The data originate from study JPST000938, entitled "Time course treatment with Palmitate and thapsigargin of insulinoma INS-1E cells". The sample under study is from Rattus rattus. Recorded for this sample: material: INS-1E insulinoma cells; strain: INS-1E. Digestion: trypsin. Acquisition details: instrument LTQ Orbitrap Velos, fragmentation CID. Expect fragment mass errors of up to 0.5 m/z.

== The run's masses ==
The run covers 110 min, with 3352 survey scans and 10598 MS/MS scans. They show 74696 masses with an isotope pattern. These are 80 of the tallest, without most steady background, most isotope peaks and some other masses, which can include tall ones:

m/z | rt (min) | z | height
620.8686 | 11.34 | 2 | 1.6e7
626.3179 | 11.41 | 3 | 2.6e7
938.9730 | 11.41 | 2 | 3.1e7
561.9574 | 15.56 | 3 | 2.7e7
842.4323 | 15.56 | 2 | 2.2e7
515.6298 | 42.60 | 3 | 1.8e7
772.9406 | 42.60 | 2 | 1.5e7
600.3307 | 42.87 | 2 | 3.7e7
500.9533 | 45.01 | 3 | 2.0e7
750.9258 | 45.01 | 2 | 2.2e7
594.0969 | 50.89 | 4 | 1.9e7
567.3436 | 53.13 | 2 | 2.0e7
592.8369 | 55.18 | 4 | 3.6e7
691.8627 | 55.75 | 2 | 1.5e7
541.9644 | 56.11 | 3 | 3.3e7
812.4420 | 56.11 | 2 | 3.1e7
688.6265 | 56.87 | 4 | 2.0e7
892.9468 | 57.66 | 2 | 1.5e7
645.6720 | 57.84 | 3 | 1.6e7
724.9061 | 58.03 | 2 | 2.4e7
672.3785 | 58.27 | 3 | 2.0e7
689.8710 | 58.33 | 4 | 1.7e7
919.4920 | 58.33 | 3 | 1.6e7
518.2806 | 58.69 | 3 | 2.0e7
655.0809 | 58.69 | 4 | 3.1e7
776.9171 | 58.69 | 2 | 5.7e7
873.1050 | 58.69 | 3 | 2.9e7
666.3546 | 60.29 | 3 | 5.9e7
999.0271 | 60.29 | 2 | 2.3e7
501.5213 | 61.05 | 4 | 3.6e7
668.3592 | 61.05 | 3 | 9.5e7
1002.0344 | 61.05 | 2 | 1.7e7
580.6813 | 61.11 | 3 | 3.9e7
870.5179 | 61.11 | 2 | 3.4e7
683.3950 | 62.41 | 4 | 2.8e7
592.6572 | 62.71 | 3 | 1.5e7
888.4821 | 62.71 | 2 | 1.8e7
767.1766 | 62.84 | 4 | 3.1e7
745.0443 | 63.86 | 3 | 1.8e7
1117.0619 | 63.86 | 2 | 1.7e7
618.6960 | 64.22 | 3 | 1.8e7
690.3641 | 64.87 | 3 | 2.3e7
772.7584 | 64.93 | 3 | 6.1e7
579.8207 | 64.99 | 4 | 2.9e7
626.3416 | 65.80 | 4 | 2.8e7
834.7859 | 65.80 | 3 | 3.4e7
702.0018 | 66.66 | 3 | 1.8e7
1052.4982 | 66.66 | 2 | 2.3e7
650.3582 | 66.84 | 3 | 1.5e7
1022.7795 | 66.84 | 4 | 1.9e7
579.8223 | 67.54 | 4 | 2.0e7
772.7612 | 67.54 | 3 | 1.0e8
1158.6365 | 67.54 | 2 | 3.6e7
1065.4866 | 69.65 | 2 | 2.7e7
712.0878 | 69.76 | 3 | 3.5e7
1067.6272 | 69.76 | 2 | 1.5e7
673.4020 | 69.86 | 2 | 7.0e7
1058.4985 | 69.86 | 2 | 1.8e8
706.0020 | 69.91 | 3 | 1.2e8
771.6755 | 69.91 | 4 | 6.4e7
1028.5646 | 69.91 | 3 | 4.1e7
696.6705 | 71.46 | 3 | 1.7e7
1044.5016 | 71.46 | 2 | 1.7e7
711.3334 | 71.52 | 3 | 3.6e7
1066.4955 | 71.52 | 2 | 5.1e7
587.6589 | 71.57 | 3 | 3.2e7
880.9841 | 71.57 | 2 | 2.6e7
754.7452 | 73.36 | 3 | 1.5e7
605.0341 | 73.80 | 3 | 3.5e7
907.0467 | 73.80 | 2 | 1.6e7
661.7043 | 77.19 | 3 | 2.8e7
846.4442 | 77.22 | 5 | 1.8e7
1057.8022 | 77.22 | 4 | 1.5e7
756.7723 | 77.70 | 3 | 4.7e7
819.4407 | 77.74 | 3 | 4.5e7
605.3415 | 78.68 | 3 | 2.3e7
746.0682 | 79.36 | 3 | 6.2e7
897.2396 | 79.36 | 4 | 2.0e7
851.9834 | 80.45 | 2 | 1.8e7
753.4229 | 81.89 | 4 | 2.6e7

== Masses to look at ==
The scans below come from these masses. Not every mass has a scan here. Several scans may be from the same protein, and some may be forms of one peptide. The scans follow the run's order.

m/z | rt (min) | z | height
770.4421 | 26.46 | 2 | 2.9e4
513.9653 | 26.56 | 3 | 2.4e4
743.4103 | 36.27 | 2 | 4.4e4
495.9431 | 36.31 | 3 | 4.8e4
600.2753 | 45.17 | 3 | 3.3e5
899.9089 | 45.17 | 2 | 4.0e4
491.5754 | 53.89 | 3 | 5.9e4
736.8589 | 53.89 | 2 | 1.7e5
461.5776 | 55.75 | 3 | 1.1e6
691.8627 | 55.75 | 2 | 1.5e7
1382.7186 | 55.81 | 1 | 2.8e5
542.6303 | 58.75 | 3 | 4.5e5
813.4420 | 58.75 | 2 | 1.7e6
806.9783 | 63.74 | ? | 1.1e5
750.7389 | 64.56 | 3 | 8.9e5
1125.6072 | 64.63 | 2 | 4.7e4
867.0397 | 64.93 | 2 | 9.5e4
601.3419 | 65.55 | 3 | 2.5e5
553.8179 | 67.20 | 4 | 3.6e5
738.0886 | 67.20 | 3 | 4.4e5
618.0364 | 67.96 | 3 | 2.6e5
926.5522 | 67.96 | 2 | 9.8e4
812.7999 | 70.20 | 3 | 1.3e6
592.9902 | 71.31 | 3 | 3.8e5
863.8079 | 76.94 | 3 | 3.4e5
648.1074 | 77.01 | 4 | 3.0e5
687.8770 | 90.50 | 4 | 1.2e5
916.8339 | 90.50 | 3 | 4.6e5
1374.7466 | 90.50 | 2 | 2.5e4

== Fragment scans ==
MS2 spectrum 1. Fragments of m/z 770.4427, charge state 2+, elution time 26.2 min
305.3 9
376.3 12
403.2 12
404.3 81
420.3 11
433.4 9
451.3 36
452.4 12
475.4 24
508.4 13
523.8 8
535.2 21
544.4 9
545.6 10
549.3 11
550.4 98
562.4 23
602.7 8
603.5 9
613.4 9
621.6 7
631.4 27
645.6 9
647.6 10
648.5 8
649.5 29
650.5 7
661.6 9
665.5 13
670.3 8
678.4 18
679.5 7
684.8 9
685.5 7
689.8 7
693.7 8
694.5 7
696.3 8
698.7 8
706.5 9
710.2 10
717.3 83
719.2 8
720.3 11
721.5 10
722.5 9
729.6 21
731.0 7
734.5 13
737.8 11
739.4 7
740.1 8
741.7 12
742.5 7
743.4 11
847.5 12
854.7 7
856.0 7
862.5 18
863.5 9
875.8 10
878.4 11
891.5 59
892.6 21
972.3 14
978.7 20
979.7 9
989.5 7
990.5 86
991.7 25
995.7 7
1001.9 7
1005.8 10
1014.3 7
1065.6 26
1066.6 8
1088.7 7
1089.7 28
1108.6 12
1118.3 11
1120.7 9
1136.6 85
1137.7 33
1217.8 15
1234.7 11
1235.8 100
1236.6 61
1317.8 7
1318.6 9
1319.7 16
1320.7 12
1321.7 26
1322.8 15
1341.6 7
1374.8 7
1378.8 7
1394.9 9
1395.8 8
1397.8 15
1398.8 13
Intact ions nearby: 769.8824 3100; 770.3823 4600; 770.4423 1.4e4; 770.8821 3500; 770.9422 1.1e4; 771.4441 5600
Peak annotations:
ion	m/z
y1+ +K[iTRAQ8plex]	451.3
y2+ +V	550.4
y3+ +D	665.5
y5+ +PE	891.5
y6+ +S	978.7
y7+ +S	1065.6
y8+ +A	1136.6
b1+ +[iTRAQ8plex]-V	404.3
b2+ +A	475.4
b3+ +S	562.4
b4+ +S	649.5
b7+ +PED	990.5
b8+ +V	1089.7
y1-H2O+	433.4
b3-H2O+	544.4
b4-H2O+	631.4
a1+	376.3
a6+	847.5
y1+ iso1	452.4
b4+ iso1	650.5
y5+ iso1	892.6
y6+ iso1	979.7
b7+ iso1	991.7
y7+ iso1	1066.6
y8+ iso1	1137.7
Best hit: [iTRAQ8plex]-VASSPEDVK[iTRAQ8plex]
Confidence in the match: 99%

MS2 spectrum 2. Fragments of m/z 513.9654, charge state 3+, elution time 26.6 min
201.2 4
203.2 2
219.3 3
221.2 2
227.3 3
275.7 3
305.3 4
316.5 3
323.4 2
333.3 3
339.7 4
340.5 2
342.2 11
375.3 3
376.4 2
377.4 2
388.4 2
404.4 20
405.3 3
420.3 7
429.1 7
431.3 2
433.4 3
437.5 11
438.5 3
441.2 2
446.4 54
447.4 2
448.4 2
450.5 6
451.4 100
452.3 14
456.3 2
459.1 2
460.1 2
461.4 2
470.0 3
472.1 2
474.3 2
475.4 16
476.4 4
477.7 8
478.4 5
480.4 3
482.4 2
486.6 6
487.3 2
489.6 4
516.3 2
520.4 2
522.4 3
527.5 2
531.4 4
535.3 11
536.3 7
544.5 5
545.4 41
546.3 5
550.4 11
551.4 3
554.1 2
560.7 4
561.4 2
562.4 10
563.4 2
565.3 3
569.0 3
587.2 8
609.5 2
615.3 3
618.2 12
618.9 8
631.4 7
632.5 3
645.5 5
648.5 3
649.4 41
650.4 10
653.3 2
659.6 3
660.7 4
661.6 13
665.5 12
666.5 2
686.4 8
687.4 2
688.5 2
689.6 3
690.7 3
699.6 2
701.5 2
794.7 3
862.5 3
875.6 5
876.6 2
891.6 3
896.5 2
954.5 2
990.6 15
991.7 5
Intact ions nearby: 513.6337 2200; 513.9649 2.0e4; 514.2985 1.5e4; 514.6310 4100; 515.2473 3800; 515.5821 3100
Same neutral mass as scan 1, at another charge and at about the same time. Shared peaks include scan 1's b2+, b3+, b4+, b7+, y1+, y2+, y3+ and y5+.
Peak annotations:
ion	m/z
y1+ +K[iTRAQ8plex]	451.4
y2+ +V	550.4
y3+ +D	665.5
y5+ +PE	891.6
y5++	446.4
b1+ +[iTRAQ8plex]-V	404.4
b2+ +A	475.4
b3+ +S	562.4
b4+ +S	649.4
b6+ +PE	875.6
b7+ +D	990.6
b8++ +V	545.4
y5-H2O++	437.5
b4-H2O+	631.4
b1+ iso1	405.3
y1+ iso1	452.3
b2+ iso1	476.4
y2+ iso1	551.4
b3+ iso1	563.4
b4-H2O+ iso1	632.5
b4+ iso1	650.4
y3+ iso1	666.5
b6+ iso1	876.6
b7+ iso1	991.7
Best hit: [iTRAQ8plex]-VASSPEDVK[iTRAQ8plex]
Confidence in the match: 99%

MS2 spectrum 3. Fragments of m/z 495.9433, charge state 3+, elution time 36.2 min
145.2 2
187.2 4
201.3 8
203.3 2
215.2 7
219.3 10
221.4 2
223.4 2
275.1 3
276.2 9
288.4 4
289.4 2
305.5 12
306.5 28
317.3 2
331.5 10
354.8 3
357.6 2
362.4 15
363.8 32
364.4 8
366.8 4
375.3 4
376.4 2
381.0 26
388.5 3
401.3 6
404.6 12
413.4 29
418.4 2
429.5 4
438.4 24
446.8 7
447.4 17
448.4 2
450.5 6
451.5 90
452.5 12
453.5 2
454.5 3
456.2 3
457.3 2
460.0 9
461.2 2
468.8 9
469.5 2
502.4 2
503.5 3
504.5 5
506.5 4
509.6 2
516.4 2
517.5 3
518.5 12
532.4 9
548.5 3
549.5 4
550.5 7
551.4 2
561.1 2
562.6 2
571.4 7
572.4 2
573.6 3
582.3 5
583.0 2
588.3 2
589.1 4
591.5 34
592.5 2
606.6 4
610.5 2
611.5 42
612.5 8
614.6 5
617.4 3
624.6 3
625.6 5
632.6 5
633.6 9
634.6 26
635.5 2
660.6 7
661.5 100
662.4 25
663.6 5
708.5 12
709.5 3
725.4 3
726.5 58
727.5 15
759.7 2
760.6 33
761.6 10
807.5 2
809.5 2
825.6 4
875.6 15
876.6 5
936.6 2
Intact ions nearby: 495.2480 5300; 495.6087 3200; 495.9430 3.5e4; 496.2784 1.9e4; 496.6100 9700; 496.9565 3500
Peak annotations:
ion	m/z
y1+ +K[iTRAQ8plex]	451.5
y2+ +C[Carbamidomethyl]	611.5
y2++	306.5
y3+ +D	726.5
y3++	363.8
y4+ +V	825.6
y4++	413.4
y6++ +GE	506.5
b1+ +[iTRAQ8plex]-G	362.4
b3+ +LG	532.4
b4+ +E	661.5
b4++	331.5
b5+ +V	760.6
b5++	381.0
b6+ +D	875.6
b6++	438.4
b7++ +C[Carbamidomethyl]	518.5
y3-H2O+	708.5
a2+	447.4
a3+	504.5
y1+ iso1	452.5
y2+ iso1	612.5
b4+ iso1	662.4
y3+ iso1	727.5
b5+ iso1	761.6
b6+ iso1	876.6
Best hit: [iTRAQ8plex]-GLGEVDC[Carbamidomethyl]K[iTRAQ8plex]
Confidence in the match: 99%

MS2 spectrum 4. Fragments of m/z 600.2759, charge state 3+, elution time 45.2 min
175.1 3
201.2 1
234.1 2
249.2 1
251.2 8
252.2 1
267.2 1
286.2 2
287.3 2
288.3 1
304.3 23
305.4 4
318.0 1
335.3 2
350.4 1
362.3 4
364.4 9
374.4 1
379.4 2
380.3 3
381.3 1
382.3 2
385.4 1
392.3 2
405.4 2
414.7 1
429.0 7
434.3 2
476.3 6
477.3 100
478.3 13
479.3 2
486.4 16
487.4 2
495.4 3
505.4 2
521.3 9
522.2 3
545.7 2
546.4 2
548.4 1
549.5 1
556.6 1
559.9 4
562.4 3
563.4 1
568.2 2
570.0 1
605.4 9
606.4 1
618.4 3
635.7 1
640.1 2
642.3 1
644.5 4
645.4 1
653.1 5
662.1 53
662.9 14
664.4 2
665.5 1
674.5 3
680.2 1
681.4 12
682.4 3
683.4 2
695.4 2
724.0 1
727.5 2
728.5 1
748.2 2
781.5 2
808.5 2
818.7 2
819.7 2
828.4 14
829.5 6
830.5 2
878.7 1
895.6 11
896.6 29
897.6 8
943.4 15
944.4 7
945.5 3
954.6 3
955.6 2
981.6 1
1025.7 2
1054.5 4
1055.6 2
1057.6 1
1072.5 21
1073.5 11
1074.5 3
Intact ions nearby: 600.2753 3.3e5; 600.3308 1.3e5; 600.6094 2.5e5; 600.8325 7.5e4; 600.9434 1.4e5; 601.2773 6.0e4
Peak annotations:
ion	m/z
y1+ +R	175.1
y2+ +C[Carbamidomethyl]	335.3
y4+ +SV	521.3
y5+ +C[Carbamidomethyl]	681.4
y6+ +F	828.4
y7+ +D	943.4
y8+ +E	1072.5
y9++ +H	605.4
y10++ +I	662.1
b1+ +[iTRAQ8plex]-G	362.3
b2+ +D	477.3
b4+ +IH	727.5
b4++	364.4
b5++ +E	429.0
b6++ +D	486.4
b7++ +F	559.9
b9-H2O++	674.5
a3+	562.4
b2+ iso1	478.3
y4+ iso1	522.2
y5+ iso1	682.4
b4+ iso1	728.5
y6+ iso1	829.5
y7+ iso1	944.4
y8+ iso1	1073.5
Best hit: [iTRAQ8plex]-GDIHEDFC[Carbamidomethyl]SVC[Carbamidomethyl]R
Confidence in the match: 99%

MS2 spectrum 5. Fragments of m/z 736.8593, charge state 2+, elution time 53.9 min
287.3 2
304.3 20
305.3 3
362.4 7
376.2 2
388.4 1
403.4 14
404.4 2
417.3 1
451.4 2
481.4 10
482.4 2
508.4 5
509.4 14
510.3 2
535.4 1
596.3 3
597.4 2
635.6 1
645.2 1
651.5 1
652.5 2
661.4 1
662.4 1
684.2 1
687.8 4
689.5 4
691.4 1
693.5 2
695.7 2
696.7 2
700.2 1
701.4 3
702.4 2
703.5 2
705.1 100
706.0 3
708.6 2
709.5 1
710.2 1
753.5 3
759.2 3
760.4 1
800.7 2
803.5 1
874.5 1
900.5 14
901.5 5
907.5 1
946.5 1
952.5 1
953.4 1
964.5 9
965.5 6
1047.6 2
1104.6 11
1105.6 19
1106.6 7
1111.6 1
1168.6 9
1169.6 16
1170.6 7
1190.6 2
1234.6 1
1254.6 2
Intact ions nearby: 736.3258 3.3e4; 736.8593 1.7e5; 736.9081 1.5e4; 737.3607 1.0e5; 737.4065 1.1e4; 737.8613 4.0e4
Peak annotations:
ion	m/z
y2+ +ER	304.3
y8+	964.5
b1+ +[iTRAQ8plex]-G	362.4
b2+ +F	509.4
b4+ +PM[Oxidation]	753.5
b8+	1169.6
a2+	481.4
b2+ iso1	510.3
y8+ iso1	965.5
b8+ iso1	1170.6
Best hit: [iTRAQ8plex]-GFPM[Oxidation]PGFDER
Confidence in the match: 98%

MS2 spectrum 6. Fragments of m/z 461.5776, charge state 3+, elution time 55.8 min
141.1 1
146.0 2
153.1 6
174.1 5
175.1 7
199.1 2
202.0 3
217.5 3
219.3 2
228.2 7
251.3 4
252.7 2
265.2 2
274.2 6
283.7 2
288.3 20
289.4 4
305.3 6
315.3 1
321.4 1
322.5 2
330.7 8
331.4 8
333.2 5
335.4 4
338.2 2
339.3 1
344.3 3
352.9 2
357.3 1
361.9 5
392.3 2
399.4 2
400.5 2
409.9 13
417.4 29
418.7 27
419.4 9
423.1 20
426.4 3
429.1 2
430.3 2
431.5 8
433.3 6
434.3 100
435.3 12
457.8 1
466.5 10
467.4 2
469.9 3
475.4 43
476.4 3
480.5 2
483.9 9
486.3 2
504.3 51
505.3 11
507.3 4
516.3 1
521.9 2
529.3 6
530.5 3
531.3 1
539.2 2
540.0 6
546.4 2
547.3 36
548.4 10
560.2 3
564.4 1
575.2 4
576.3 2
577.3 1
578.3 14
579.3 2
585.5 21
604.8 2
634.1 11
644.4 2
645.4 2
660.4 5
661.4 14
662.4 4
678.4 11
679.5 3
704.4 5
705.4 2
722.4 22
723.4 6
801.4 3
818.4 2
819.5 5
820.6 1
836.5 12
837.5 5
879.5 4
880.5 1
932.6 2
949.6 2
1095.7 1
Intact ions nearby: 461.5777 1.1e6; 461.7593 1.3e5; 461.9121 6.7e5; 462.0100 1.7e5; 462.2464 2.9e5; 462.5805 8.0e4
Peak annotations:
ion	m/z
y1+ +R	175.1
y2+ +L	288.3
y3+ +E	417.4
y4+ +S	504.3
y5+ +W[Dioxidation]	722.4
y5++	361.9
y6+ +N	836.5
y6++	418.7
y7+ +L	949.6
y7++	475.4
b1+ +[iTRAQ8plex]-E	434.3
b2+ +L	547.3
b3+ +N	661.4
b3++	331.4
b4+ +W[Dioxidation]	879.5
b5++ +S	483.9
y5-H2O+	704.4
y6-H2O+	818.4
y6-NH3+	819.5
y6-H2O++	409.9
y7-H2O++	466.5
b3-NH3+	644.4
b4-H2O++	431.5
b1+ iso1	435.3
y4+ iso1	505.3
b3+ iso1	662.4
y5+ iso1	723.4
y6-NH3+ iso1	820.6
y6+ iso1	837.5
b4+ iso1	880.5
Best hit: [iTRAQ8plex]-ELNW[Dioxidation]SELR
Confidence in the match: 90%

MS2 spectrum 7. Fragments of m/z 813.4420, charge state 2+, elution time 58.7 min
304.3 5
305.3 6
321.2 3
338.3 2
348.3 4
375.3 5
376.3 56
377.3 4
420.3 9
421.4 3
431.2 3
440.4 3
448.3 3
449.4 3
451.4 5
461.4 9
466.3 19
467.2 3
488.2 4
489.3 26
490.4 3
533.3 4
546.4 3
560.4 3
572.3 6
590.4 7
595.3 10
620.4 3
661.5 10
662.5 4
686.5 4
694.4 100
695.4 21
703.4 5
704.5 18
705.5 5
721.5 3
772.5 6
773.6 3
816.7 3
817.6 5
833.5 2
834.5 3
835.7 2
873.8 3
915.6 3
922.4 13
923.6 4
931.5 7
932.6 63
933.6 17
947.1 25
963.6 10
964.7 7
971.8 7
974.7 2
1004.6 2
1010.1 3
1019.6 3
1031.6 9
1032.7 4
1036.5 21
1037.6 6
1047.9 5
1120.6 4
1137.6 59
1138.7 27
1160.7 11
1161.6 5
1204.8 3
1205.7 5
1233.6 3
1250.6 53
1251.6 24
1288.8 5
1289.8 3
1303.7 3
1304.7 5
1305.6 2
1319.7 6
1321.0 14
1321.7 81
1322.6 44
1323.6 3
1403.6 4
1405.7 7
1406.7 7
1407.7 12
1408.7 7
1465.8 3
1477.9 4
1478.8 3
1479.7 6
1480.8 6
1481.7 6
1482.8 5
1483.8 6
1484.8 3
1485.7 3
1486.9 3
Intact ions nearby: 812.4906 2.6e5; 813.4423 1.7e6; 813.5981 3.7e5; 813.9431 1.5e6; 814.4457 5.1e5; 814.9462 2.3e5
Peak annotations:
ion	m/z
y2+ +YR	338.3
y3+ +Q	466.3
y4+ +E	595.3
y5+ +V	694.4
y7+ +LD	922.4
y8+ +N	1036.5
y9+ +T	1137.6
y10+ +I	1250.6
b1+ +[iTRAQ8plex]-A	376.3
b2+ +I	489.3
b3+ +T	590.4
b4+ +N	704.5
b5+ +L	817.6
b6+ +D	932.6
b7+ +V	1031.6
b8+ +E	1160.7
b9+ +Q	1288.8
y2-NH3+	321.2
y3-H2O+	448.3
y8-NH3+	1019.6
y9-NH3+	1120.6
b4-H2O+	686.5
b6-NH3+	915.6
a1+	348.3
a2+	461.4
b1+ iso1	377.3
y3+ iso1	467.2
b2+ iso1	490.4
y5+ iso1	695.4
b4+ iso1	705.5
y7+ iso1	923.6
b6+ iso1	933.6
b7+ iso1	1032.7
y8+ iso1	1037.6
y9+ iso1	1138.7
b8+ iso1	1161.6
y10+ iso1	1251.6
b9+ iso1	1289.8
Best hit: [iTRAQ8plex]-AITNLDVEQYR
Confidence in the match: 99%

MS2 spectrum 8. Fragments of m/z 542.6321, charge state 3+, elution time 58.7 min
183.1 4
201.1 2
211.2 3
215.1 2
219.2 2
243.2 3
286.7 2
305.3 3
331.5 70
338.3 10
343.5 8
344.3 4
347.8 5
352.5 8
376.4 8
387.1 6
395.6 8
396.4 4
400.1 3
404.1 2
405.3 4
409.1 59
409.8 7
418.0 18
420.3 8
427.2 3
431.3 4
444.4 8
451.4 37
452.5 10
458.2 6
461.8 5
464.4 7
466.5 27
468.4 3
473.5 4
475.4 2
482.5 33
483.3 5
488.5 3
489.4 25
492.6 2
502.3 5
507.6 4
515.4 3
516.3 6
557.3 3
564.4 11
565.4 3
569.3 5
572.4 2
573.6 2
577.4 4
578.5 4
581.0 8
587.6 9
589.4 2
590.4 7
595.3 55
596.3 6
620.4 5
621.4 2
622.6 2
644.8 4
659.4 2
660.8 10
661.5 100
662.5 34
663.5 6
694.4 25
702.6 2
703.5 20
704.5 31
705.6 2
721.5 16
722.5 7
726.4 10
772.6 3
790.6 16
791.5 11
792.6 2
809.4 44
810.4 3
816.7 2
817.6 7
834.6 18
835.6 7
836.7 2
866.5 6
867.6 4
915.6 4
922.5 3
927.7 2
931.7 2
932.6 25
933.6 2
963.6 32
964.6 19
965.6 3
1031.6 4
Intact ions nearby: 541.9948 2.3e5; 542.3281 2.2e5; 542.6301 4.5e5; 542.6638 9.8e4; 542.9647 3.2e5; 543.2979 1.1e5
The same neutral mass as scan 7, in a different charge state and at about the same time. Shared peaks include that scan's b4+, b5+, b6+, b7+, y2+, y4+, y5+ and y7+.
Peak annotations:
ion	m/z
y2+ +YR	338.3
y4+ +EQ	595.3
y5+ +V	694.4
y5++	347.8
y6+ +D	809.4
y6++	405.3
y7+ +L	922.5
y7++	461.8
y9++ +TN	569.3
b1+ +[iTRAQ8plex]-A	376.4
b2+ +I	489.4
b3+ +T	590.4
b4+ +N	704.5
b5+ +L	817.6
b5++	409.1
b6+ +D	932.6
b7+ +V	1031.6
b8++ +E	581.0
b10++ +QY	726.4
y4+ iso1	596.3
b4+ iso1	705.6
y6+ iso1	810.4
b6+ iso1	933.6
Best hit: [iTRAQ8plex]-AITNLDVEQYR
Confidence in the match: 99%

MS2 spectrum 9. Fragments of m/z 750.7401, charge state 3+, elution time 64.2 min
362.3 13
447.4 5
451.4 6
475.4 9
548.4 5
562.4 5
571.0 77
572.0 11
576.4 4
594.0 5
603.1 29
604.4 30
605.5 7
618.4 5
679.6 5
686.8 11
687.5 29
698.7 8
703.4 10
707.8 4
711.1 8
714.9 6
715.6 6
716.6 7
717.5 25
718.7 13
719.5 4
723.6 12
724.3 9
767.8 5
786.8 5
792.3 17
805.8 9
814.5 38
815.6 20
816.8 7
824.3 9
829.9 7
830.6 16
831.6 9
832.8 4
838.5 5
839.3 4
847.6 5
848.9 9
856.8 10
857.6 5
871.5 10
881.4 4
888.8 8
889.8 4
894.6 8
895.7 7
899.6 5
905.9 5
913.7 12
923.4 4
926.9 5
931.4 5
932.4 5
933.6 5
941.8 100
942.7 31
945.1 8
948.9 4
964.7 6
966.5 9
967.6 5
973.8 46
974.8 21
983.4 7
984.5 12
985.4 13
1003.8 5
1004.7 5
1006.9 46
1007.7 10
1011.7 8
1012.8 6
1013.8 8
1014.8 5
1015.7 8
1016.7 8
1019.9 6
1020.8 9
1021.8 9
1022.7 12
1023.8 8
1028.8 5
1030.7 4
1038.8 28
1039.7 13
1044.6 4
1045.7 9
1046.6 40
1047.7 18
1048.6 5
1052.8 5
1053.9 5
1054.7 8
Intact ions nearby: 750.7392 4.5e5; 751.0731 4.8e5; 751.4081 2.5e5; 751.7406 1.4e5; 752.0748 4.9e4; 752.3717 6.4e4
Peak annotations:
ion	m/z
y5+	618.4
y7+ +PV	814.5
y10++ +M[Oxidation]SR	603.1
y12++ +TD	711.1
y14++ +IL	824.3
y15++ +E	888.8
y16++ +L	945.1
b1+ +[iTRAQ8plex]-G	362.3
b2+ +L	475.4
b3+ +E	604.4
b5+ +IL	830.6
b7+ +TD	1046.6
b16++	1038.8
b4+ or y6+	717.5
b3+ iso1	605.5
y7+ iso1	815.6
b5+ iso1	831.6
b7+ iso1	1047.7
Best hit: [iTRAQ8plex]-GLEILTDM[Oxidation]SRPVQLSDR
Confidence in the match: 99%

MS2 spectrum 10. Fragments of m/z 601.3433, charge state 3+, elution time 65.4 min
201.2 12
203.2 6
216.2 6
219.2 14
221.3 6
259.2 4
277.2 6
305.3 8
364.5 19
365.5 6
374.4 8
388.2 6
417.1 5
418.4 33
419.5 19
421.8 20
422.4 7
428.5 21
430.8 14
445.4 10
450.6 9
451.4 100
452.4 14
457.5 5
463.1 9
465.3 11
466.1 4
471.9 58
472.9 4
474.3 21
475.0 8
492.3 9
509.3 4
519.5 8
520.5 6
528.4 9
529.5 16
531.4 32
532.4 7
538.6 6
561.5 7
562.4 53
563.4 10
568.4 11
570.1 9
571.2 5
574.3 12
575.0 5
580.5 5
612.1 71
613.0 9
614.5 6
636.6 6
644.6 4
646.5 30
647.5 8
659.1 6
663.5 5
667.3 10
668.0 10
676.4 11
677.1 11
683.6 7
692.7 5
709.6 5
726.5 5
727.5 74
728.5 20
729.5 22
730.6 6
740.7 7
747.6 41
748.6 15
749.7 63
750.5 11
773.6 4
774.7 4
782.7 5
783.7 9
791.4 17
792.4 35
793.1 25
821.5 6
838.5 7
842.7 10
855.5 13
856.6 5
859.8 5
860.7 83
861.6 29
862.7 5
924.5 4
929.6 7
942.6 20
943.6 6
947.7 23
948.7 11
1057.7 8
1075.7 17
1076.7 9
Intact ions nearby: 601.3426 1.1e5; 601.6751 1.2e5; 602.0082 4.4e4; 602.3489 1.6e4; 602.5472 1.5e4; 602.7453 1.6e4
Peak annotations:
ion	m/z
y1+ +K[iTRAQ8plex]	451.4
y2+ +E	580.5
y3+ +M[Oxidation]	727.5
y3++	364.5
y4+ +Q	855.5
y4++	428.5
y5+ +S	942.6
y5++	471.9
y6++ +L	528.4
y8++ +DT	636.6
b1+ +[iTRAQ8plex]-L	418.4
b2+ +L	531.4
b3+ +D	646.5
b4+ +T	747.6
b5+ +L	860.7
b5++	430.8
b6+ +S	947.7
b7+ +Q	1075.7
b8++ +M[Oxidation]	612.1
b9++ +E	676.4
y2-H2O+	562.4
y3-H2O+	709.6
y4-NH3+	838.5
y5-H2O+	924.5
y6-H2O++	519.5
b4-H2O+	729.5
b5-H2O+	842.7
b5-H2O++	421.8
b6-H2O+	929.6
b7-H2O+	1057.7
b7-H2O++	529.5
y1+ iso1	452.4
b2+ iso1	532.4
b3+ iso1	647.5
y3+ iso1	728.5
b4-H2O+ iso1	730.6
b4+ iso1	748.6
y4+ iso1	856.6
b5+ iso1	861.6
y5+ iso1	943.6
b6+ iso1	948.7
b7+ iso1	1076.7
Best hit: [iTRAQ8plex]-LLDTLSQM[Oxidation]EK[iTRAQ8plex]
Confidence in the match: 99%

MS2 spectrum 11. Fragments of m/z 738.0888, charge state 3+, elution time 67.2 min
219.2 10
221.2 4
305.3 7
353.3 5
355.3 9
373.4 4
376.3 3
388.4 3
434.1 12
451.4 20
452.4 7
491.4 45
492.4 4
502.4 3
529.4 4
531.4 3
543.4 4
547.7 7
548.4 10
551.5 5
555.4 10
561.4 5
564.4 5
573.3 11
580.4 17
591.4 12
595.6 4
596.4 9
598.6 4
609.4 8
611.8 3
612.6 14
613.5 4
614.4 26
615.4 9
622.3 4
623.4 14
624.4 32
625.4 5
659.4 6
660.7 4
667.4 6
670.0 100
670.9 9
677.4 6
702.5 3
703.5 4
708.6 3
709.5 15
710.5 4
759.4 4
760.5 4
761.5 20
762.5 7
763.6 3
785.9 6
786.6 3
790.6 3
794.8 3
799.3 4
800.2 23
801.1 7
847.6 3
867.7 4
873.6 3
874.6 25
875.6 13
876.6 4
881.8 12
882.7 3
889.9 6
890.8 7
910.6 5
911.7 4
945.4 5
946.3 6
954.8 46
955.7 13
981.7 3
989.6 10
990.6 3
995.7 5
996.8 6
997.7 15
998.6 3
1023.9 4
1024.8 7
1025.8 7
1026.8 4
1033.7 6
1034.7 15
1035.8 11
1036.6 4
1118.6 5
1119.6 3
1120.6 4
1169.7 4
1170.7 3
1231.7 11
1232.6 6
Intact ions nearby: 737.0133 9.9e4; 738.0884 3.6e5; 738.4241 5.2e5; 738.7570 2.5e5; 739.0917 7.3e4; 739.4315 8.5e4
Peak annotations:
ion	m/z
y1+ +K[iTRAQ8plex]	451.4
y2+ +Y	614.4
y3+ +F	761.5
y4+ +L	874.6
y5+ +D	989.6
y6+ +E	1118.6
y7+ +L	1231.7
b3+ +[iTRAQ8plex]-EK[iTRAQ8plex]D	981.7
b3++	491.4
b5++ +LE	612.6
b6++ +D	670.0
b8++ +LF	800.2
b9++ +Y	881.8
y2-H2O+	596.4
b2++ or b1+	434.1
y1+ iso1	452.4
y2+ iso1	615.4
y3+ iso1	762.5
y4+ iso1	875.6
y5+ iso1	990.6
y6+ iso1	1119.6
y7+ iso1	1232.6
Best hit: [iTRAQ8plex]-EK[iTRAQ8plex]DLEDLFYK[iTRAQ8plex]
Confidence in the match: 99%

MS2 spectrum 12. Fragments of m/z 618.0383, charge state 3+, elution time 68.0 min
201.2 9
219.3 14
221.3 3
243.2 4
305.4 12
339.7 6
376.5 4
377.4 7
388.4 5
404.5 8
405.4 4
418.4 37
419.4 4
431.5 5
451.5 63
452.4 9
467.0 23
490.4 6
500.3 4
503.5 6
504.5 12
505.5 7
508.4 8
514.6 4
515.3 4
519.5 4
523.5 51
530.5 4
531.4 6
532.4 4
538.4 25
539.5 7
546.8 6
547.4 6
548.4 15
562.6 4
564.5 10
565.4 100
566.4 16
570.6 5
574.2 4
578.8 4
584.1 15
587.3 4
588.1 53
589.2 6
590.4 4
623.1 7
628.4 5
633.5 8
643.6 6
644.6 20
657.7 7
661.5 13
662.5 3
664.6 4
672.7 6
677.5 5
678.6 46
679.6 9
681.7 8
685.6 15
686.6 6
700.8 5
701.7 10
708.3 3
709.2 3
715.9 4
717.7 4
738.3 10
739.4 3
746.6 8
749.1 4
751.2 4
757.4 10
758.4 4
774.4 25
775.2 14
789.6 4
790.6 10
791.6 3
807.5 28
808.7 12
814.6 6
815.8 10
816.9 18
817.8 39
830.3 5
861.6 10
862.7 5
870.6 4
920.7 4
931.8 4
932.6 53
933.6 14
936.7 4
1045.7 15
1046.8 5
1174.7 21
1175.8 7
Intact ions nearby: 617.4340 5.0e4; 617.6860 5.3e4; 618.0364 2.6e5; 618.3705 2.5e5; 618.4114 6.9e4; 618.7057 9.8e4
Peak annotations:
ion	m/z
y1+ +K[iTRAQ8plex]	451.5
y2+ +N	565.4
y3+ +L	678.6
y4+ +E	807.5
y4++	404.5
y5+ +L	920.7
b1+ +[iTRAQ8plex]-I	418.4
b3+ +SQ	633.5
b4+ +L	746.6
b5+ +D	861.6
b6+ +A	932.6
b6++	467.0
b7+ +L	1045.7
b7++	523.5
b8+ +E	1174.7
b8++	588.1
b9++ +L	644.6
b10++ +N	701.7
y2-H2O+	547.4
y2-NH3+	548.4
y3-NH3+	661.5
y4-NH3+	790.6
b1+ iso1	419.4
y1+ iso1	452.4
y2+ iso1	566.4
y3-NH3+ iso1	662.5
y3+ iso1	679.6
y4-NH3+ iso1	791.6
y4+ iso1	808.7
b5+ iso1	862.7
b6+ iso1	933.6
b7+ iso1	1046.8
b8+ iso1	1175.8
Best hit: [iTRAQ8plex]-ISQLDALELNK[iTRAQ8plex]
Confidence in the match: 99%

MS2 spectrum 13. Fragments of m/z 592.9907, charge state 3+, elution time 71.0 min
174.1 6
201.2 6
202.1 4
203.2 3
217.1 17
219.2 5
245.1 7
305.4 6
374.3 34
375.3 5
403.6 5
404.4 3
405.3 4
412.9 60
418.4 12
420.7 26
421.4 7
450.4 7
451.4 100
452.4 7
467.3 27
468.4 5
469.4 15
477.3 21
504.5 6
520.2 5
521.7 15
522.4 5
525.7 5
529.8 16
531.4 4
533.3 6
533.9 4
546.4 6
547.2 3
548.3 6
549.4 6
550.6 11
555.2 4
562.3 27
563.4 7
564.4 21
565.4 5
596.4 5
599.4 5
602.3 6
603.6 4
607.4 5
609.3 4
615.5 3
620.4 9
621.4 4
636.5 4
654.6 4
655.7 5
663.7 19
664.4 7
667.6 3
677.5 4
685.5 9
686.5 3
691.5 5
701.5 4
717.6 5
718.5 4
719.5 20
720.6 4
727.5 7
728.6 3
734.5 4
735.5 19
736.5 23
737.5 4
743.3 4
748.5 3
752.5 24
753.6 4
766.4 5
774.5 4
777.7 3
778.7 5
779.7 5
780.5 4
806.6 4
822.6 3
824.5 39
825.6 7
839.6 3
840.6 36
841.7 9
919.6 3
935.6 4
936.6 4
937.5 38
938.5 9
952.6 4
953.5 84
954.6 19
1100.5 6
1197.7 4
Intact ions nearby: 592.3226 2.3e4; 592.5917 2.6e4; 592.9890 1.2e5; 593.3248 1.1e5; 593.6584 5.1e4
Peak annotations:
ion	m/z
y1+ +K[iTRAQ8plex]	451.4
y5++	420.7
y8++ +YLP	607.4
b2+ +[iTRAQ8plex]-MQ	564.4
b3+ +Y	727.5
b9++	663.7
y6++ or b5++	469.4
y5+ or b4+	840.6
y6+ or b5+	937.5
y1+ iso1	452.4
b2+ iso1	565.4
b3+ iso1	728.6
Best hit: [iTRAQ8plex]-MQYLPQGGM[Oxidation]K[iTRAQ8plex]
Confidence in the match: 70%
Not ruled out: [iTRAQ8plex]-EDC[Carbamidomethyl]VEIYIK[iTRAQ8plex] - 10%; [iTRAQ8plex]-MQYLP[Oxidation]QGGMK[iTRAQ8plex] - 5%; other - 15%

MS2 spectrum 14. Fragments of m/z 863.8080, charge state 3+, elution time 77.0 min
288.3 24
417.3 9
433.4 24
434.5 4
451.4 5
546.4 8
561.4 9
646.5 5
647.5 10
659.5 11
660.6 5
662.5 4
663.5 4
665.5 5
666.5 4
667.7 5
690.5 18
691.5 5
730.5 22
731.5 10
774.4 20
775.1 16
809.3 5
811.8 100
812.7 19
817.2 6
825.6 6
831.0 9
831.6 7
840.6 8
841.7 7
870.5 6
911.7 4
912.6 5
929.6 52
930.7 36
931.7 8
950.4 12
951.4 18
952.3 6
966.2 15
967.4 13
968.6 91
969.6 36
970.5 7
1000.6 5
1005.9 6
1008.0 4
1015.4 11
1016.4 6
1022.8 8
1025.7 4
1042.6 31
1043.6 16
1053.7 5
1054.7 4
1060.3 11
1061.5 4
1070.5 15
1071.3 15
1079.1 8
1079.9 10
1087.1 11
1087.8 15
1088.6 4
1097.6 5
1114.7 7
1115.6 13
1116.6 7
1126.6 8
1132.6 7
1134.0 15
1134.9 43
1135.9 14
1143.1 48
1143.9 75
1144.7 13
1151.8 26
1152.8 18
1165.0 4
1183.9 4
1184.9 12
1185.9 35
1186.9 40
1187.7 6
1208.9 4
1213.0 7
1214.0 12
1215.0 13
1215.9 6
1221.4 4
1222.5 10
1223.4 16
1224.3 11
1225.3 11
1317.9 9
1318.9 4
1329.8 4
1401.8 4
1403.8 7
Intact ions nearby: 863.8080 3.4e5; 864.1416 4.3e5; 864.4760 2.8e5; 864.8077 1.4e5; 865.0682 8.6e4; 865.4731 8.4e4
Peak annotations:
ion	m/z
y2+ +LR	288.3
y3+ +E	417.3
y4+ +E	546.4
y5+ +L	659.5
y6+ +A	730.5
y8+ +AQ	929.6
y9+ +I	1042.6
y11++ +FK[iTRAQ8plex]	811.8
y14++ +EYD	1015.4
b1+ +[iTRAQ8plex]-Q	433.4
b2+ +Q	561.4
b3+ +E	690.5
b5+ +YD	968.6
b6+ +F	1115.6
b7++ +K[iTRAQ8plex]	774.4
b8++ +I	831.0
b11++ +AQA	966.2
b12++ +L	1022.8
b13++ +E	1087.1
b14++ +E	1151.8
y7-H2O+	840.6
y9-NH3+	1025.7
b6-H2O+	1097.6
a3+	662.5
b5-H2O+ or y13++	950.4
b1+ iso1	434.5
y5+ iso1	660.6
b3+ iso1	691.5
y6+ iso1	731.5
b5+ iso1	969.6
y9+ iso1	1043.6
b6+ iso1	1116.6
Best hit: [iTRAQ8plex]-QQEYDFK[iTRAQ8plex]IAQALEELR
Confidence in the match: 99%

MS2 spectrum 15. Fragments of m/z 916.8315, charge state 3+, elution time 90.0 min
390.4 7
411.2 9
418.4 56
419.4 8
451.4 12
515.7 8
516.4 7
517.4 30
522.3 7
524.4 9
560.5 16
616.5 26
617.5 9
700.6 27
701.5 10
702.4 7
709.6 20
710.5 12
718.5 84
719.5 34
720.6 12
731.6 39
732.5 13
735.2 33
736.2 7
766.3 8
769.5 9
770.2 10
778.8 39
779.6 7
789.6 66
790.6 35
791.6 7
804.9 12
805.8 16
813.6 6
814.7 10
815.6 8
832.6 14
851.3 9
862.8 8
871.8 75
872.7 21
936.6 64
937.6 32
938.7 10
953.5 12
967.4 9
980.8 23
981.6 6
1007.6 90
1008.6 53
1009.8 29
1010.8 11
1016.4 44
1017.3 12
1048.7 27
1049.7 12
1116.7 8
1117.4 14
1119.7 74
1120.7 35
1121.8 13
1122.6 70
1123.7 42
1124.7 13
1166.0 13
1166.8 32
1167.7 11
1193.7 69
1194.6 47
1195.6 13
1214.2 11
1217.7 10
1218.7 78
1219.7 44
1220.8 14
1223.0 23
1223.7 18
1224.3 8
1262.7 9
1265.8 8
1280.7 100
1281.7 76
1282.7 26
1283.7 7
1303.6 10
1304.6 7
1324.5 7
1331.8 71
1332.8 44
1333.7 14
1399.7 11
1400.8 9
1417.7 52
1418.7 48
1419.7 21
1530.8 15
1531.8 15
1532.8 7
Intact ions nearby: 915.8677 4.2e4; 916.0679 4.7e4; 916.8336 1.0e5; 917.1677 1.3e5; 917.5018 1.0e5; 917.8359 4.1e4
Peak annotations:
ion	m/z
y3+ +YLR	451.4
y4+ +A	522.3
y6+ +PV	718.5
y7+ +A	789.6
y8+ +F	936.6
y9+ +A	1007.6
y10+ +D	1122.6
y11+ +A	1193.7
y12+ +S	1280.7
y13+ +H	1417.7
y13++	709.6
y14+ +I	1530.8
y14++	766.3
y16++ +AV	851.3
y21++	1116.7
y22++ +V	1166.0
b1+ +[iTRAQ8plex]-I	418.4
b2+ +V	517.4
b3+ +V	616.5
b4+ +D	731.6
b5+ +T	832.6
b7+ +SE	1048.7
b8+ +A	1119.7
b9+ +V	1218.7
b10+ +I	1331.8
b11++ +H	735.2
b12++ +S	778.8
b14++ +AD	871.8
b16++ +AF	980.8
b17++ +A	1016.4
y12-H2O+	1262.7
b12-H2O++	769.5
b13-H2O++	804.9
a1+	390.4
b1+ iso1	419.4
b3+ iso1	617.5
y6+ iso1	719.5
b4+ iso1	732.5
y7+ iso1	790.6
y8+ iso1	937.6
y9+ iso1	1008.6
b7+ iso1	1049.7
b8+ iso1	1120.7
y10+ iso1	1123.7
y11+ iso1	1194.6
b9+ iso1	1219.7
y12+ iso1	1281.7
b10+ iso1	1332.8
y13+ iso1	1418.7
y14+ iso1	1531.8
Best hit: [iTRAQ8plex]-IVVDTSEAVIHSADAFAPVAYLR
Confidence in the match: 99%

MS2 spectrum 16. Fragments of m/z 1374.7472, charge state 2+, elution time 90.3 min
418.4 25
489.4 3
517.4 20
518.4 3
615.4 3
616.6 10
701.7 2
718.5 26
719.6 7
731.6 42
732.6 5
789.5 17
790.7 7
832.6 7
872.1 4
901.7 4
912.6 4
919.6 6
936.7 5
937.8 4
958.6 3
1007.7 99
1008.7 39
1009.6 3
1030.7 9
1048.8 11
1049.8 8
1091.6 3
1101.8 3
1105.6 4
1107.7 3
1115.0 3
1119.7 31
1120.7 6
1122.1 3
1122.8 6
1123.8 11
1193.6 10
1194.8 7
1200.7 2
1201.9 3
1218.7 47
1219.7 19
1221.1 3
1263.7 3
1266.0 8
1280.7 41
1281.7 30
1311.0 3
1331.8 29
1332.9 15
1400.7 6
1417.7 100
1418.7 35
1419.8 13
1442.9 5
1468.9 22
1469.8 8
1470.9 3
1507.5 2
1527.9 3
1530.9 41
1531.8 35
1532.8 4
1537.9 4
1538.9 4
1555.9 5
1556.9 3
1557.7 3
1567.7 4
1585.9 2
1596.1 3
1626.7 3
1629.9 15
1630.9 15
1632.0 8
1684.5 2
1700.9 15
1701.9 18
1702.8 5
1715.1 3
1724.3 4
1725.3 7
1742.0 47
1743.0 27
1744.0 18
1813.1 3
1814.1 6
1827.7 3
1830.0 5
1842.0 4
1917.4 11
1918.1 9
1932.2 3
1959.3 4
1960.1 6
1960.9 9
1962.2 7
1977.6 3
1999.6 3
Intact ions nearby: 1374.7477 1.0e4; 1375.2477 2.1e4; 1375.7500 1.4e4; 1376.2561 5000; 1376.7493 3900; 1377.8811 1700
Same neutral mass as scan 15, in a different charge state and at about the same time. Recurring here: scan 15's y7+, y8+, y9+, y10+, y11+, y12+, y13+ and y14+.
Peak annotations:
ion	m/z
y6+	718.5
y7+ +A	789.5
y8+ +F	936.7
y9+ +A	1007.7
y10+ +D	1122.8
y11+ +A	1193.6
y12+ +S	1280.7
y13+ +H	1417.7
y14+ +I	1530.9
y15+ +V	1629.9
y16+ +A	1700.9
y17+ +E	1830.0
b1+ +[iTRAQ8plex]-I	418.4
b2+ +V	517.4
b3+ +V	616.6
b4+ +D	731.6
b5+ +T	832.6
b7+ +SE	1048.8
b8+ +A	1119.7
b9+ +V	1218.7
b10+ +I	1331.8
b11+ +H	1468.9
b12+ +S	1555.9
b14+ +AD	1742.0
b15+ +A	1813.1
b16+ +F	1960.1
y10-NH3+	1105.6
y12-NH3+	1263.7
y13-NH3+	1400.7
b6-H2O+	901.7
b7-H2O+	1030.7
b8-H2O+	1101.8
b9-H2O+	1200.7
b12-H2O+	1537.9
a2+	489.4
a8+	1091.6
a12+	1527.9
b2+ iso1	518.4
y6+ iso1	719.6
b4+ iso1	732.6
y7+ iso1	790.7
y9+ iso1	1008.7
b7+ iso1	1049.8
b8+ iso1	1120.7
y11+ iso1	1194.8
b9+ iso1	1219.7
y12+ iso1	1281.7
b10+ iso1	1332.9
y13+ iso1	1418.7
b11+ iso1	1469.8
y14+ iso1	1531.8
b12-H2O+ iso1	1538.9
b12+ iso1	1556.9
y15+ iso1	1630.9
y16+ iso1	1701.9
b14+ iso1	1743.0
Best hit: [iTRAQ8plex]-IVVDTSEAVIHSADAFAPVAYLR
Confidence in the match: 99%

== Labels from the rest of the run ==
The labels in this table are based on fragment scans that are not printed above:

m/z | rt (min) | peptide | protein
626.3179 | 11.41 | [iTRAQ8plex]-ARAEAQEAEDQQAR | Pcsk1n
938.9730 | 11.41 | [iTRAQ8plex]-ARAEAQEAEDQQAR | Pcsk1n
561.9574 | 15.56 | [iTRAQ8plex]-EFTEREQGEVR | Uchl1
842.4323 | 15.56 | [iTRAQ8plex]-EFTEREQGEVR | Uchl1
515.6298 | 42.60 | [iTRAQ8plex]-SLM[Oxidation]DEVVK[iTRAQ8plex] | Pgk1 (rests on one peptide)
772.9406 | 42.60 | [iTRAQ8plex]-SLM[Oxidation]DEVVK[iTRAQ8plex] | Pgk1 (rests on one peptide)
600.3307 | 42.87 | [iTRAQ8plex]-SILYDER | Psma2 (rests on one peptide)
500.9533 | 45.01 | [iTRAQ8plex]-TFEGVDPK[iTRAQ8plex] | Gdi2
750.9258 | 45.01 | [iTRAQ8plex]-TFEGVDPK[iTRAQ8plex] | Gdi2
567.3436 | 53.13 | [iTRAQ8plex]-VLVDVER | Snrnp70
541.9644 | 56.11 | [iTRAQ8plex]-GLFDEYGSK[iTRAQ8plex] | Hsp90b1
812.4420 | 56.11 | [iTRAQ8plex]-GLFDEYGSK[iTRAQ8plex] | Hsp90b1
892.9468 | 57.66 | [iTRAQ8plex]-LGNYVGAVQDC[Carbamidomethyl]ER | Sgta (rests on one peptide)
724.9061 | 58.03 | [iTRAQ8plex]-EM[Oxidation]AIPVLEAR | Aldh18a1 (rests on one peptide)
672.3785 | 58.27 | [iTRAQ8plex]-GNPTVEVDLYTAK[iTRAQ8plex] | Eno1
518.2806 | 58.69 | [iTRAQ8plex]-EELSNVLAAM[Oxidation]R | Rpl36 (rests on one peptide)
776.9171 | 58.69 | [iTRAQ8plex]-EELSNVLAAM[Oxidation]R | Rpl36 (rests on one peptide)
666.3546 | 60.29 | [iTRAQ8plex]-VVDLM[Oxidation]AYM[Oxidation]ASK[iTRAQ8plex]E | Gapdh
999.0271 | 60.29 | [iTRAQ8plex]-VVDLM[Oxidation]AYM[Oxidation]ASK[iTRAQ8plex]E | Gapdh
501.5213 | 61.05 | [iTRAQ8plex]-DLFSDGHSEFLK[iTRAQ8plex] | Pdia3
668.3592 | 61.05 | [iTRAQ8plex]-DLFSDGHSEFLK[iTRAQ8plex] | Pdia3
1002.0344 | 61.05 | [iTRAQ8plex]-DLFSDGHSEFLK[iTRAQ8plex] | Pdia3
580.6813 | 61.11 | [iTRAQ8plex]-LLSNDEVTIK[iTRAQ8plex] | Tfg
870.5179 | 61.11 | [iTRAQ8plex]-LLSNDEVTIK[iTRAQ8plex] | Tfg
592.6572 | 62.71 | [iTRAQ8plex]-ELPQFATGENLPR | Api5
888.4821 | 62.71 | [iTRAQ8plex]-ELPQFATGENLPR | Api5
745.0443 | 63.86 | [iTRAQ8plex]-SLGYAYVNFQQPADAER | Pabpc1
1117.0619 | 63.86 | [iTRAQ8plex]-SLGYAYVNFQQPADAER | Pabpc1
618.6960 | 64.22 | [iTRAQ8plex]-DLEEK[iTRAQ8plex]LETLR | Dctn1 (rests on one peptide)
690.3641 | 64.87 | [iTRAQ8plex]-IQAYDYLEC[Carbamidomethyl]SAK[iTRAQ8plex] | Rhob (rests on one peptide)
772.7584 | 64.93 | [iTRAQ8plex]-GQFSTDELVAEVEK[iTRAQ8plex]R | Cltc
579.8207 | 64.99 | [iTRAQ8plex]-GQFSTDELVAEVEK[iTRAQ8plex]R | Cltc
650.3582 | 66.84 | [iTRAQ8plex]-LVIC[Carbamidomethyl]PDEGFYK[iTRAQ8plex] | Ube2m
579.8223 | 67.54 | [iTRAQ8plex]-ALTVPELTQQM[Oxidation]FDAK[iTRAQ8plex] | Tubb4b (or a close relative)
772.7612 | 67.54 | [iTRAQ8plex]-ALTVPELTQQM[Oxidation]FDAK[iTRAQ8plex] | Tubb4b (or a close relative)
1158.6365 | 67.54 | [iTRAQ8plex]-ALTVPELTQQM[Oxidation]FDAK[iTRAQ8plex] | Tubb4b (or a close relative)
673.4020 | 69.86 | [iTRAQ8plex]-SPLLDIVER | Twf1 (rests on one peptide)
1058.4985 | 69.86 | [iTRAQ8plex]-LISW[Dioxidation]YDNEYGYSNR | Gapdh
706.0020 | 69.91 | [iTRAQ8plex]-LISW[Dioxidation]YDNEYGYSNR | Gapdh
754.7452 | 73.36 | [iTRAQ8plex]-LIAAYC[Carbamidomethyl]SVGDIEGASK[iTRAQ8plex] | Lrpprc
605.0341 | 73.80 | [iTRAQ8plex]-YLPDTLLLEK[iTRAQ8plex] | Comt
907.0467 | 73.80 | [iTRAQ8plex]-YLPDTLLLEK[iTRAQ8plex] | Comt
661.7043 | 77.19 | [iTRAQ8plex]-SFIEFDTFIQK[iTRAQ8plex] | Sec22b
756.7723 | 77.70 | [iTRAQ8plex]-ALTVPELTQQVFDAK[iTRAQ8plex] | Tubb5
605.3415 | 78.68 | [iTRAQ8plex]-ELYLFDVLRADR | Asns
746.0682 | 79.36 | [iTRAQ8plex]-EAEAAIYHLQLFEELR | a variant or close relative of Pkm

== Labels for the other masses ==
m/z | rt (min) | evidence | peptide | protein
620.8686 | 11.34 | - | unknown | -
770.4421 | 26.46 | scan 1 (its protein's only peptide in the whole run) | [iTRAQ8plex]-VASSPEDVK[iTRAQ8plex] | Mrps27 (rests on one peptide)
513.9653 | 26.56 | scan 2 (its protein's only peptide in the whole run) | [iTRAQ8plex]-VASSPEDVK[iTRAQ8plex] | Mrps27 (rests on one peptide)
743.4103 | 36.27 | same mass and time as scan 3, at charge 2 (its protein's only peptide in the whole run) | [iTRAQ8plex]-GLGEVDC[Carbamidomethyl]K[iTRAQ8plex] | Arfgef3 (rests on one peptide)
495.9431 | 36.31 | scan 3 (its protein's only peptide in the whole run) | [iTRAQ8plex]-GLGEVDC[Carbamidomethyl]K[iTRAQ8plex] | Arfgef3 (rests on one peptide)
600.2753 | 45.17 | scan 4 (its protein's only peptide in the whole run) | [iTRAQ8plex]-GDIHEDFC[Carbamidomethyl]SVC[Carbamidomethyl]R | Phf21a (rests on one peptide)
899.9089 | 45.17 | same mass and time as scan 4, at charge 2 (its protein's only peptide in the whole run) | [iTRAQ8plex]-GDIHEDFC[Carbamidomethyl]SVC[Carbamidomethyl]R | Phf21a (rests on one peptide)
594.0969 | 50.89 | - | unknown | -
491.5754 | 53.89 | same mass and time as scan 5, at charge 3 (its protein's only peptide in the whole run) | [iTRAQ8plex]-GFPM[Oxidation]PGFDER | Shmt2 (rests on one peptide)
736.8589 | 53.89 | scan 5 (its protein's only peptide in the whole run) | [iTRAQ8plex]-GFPM[Oxidation]PGFDER | Shmt2 (rests on one peptide)
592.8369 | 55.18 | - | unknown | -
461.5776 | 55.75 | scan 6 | [iTRAQ8plex]-ELNW[Dioxidation]SELR | Gpd2
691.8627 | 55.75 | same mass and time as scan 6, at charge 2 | [iTRAQ8plex]-ELNW[Dioxidation]SELR | Gpd2
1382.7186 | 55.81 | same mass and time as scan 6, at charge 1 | [iTRAQ8plex]-ELNW[Dioxidation]SELR | Gpd2
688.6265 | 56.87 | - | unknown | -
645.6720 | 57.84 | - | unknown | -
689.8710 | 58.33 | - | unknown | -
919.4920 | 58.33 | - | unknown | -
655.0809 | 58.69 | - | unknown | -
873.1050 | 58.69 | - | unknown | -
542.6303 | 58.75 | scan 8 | [iTRAQ8plex]-AITNLDVEQYR | Gpd2
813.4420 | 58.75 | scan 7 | [iTRAQ8plex]-AITNLDVEQYR | Gpd2
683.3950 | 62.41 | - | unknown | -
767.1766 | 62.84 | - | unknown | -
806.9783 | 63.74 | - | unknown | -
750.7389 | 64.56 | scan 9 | [iTRAQ8plex]-GLEILTDM[Oxidation]SRPVQLSDR | Cct4
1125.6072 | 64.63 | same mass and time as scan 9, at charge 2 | [iTRAQ8plex]-GLEILTDM[Oxidation]SRPVQLSDR | Cct4
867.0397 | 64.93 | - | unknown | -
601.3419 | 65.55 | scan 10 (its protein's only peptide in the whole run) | [iTRAQ8plex]-LLDTLSQM[Oxidation]EK[iTRAQ8plex] | Tpcn1 (rests on one peptide)
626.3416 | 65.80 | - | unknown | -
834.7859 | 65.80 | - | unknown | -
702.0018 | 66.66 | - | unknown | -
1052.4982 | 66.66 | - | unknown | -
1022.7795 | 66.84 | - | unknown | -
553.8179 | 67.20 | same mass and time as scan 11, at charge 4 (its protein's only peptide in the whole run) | [iTRAQ8plex]-EK[iTRAQ8plex]DLEDLFYK[iTRAQ8plex] | Srsf9 (rests on one peptide)
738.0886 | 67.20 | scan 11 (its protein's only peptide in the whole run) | [iTRAQ8plex]-EK[iTRAQ8plex]DLEDLFYK[iTRAQ8plex] | Srsf9 (rests on one peptide)
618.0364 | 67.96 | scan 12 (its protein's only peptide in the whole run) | [iTRAQ8plex]-ISQLDALELNK[iTRAQ8plex] | Pex2 (rests on one peptide)
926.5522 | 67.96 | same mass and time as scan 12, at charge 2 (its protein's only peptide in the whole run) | [iTRAQ8plex]-ISQLDALELNK[iTRAQ8plex] | Pex2 (rests on one peptide)
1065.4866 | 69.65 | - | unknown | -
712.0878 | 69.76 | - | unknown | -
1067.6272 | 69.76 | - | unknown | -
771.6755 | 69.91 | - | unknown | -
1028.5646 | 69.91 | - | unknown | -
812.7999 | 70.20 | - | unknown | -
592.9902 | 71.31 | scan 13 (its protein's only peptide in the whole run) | [iTRAQ8plex]-MQYLPQGGM[Oxidation]K[iTRAQ8plex] (uncertain) | Ascc1, if the peptide is right (rests on one peptide)
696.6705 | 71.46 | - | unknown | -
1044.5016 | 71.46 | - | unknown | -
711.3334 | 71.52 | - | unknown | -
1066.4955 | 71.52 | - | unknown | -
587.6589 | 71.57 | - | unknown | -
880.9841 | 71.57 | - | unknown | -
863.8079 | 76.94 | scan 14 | [iTRAQ8plex]-QQEYDFK[iTRAQ8plex]IAQALEELR | Lmnb2
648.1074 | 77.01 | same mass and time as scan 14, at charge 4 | [iTRAQ8plex]-QQEYDFK[iTRAQ8plex]IAQALEELR | Lmnb2
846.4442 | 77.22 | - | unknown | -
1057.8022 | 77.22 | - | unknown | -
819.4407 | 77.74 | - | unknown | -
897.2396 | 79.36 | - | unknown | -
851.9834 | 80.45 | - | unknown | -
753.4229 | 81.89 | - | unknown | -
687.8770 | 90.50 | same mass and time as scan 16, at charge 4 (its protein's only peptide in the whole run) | [iTRAQ8plex]-IVVDTSEAVIHSADAFAPVAYLR | Dph6 (rests on one peptide)
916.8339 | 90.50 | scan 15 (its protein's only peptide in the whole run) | [iTRAQ8plex]-IVVDTSEAVIHSADAFAPVAYLR | Dph6 (rests on one peptide)
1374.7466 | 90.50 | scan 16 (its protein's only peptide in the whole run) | [iTRAQ8plex]-IVVDTSEAVIHSADAFAPVAYLR | Dph6 (rests on one peptide)

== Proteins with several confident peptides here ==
- Scans 6, 7 and 8: 2 peptides of Glycerol-3-phosphate dehydrogenase, mitochondrial (Gpd2, P35571, Rattus norvegicus). These scans cover residues 125-135 and 580-587 of its 727 residues.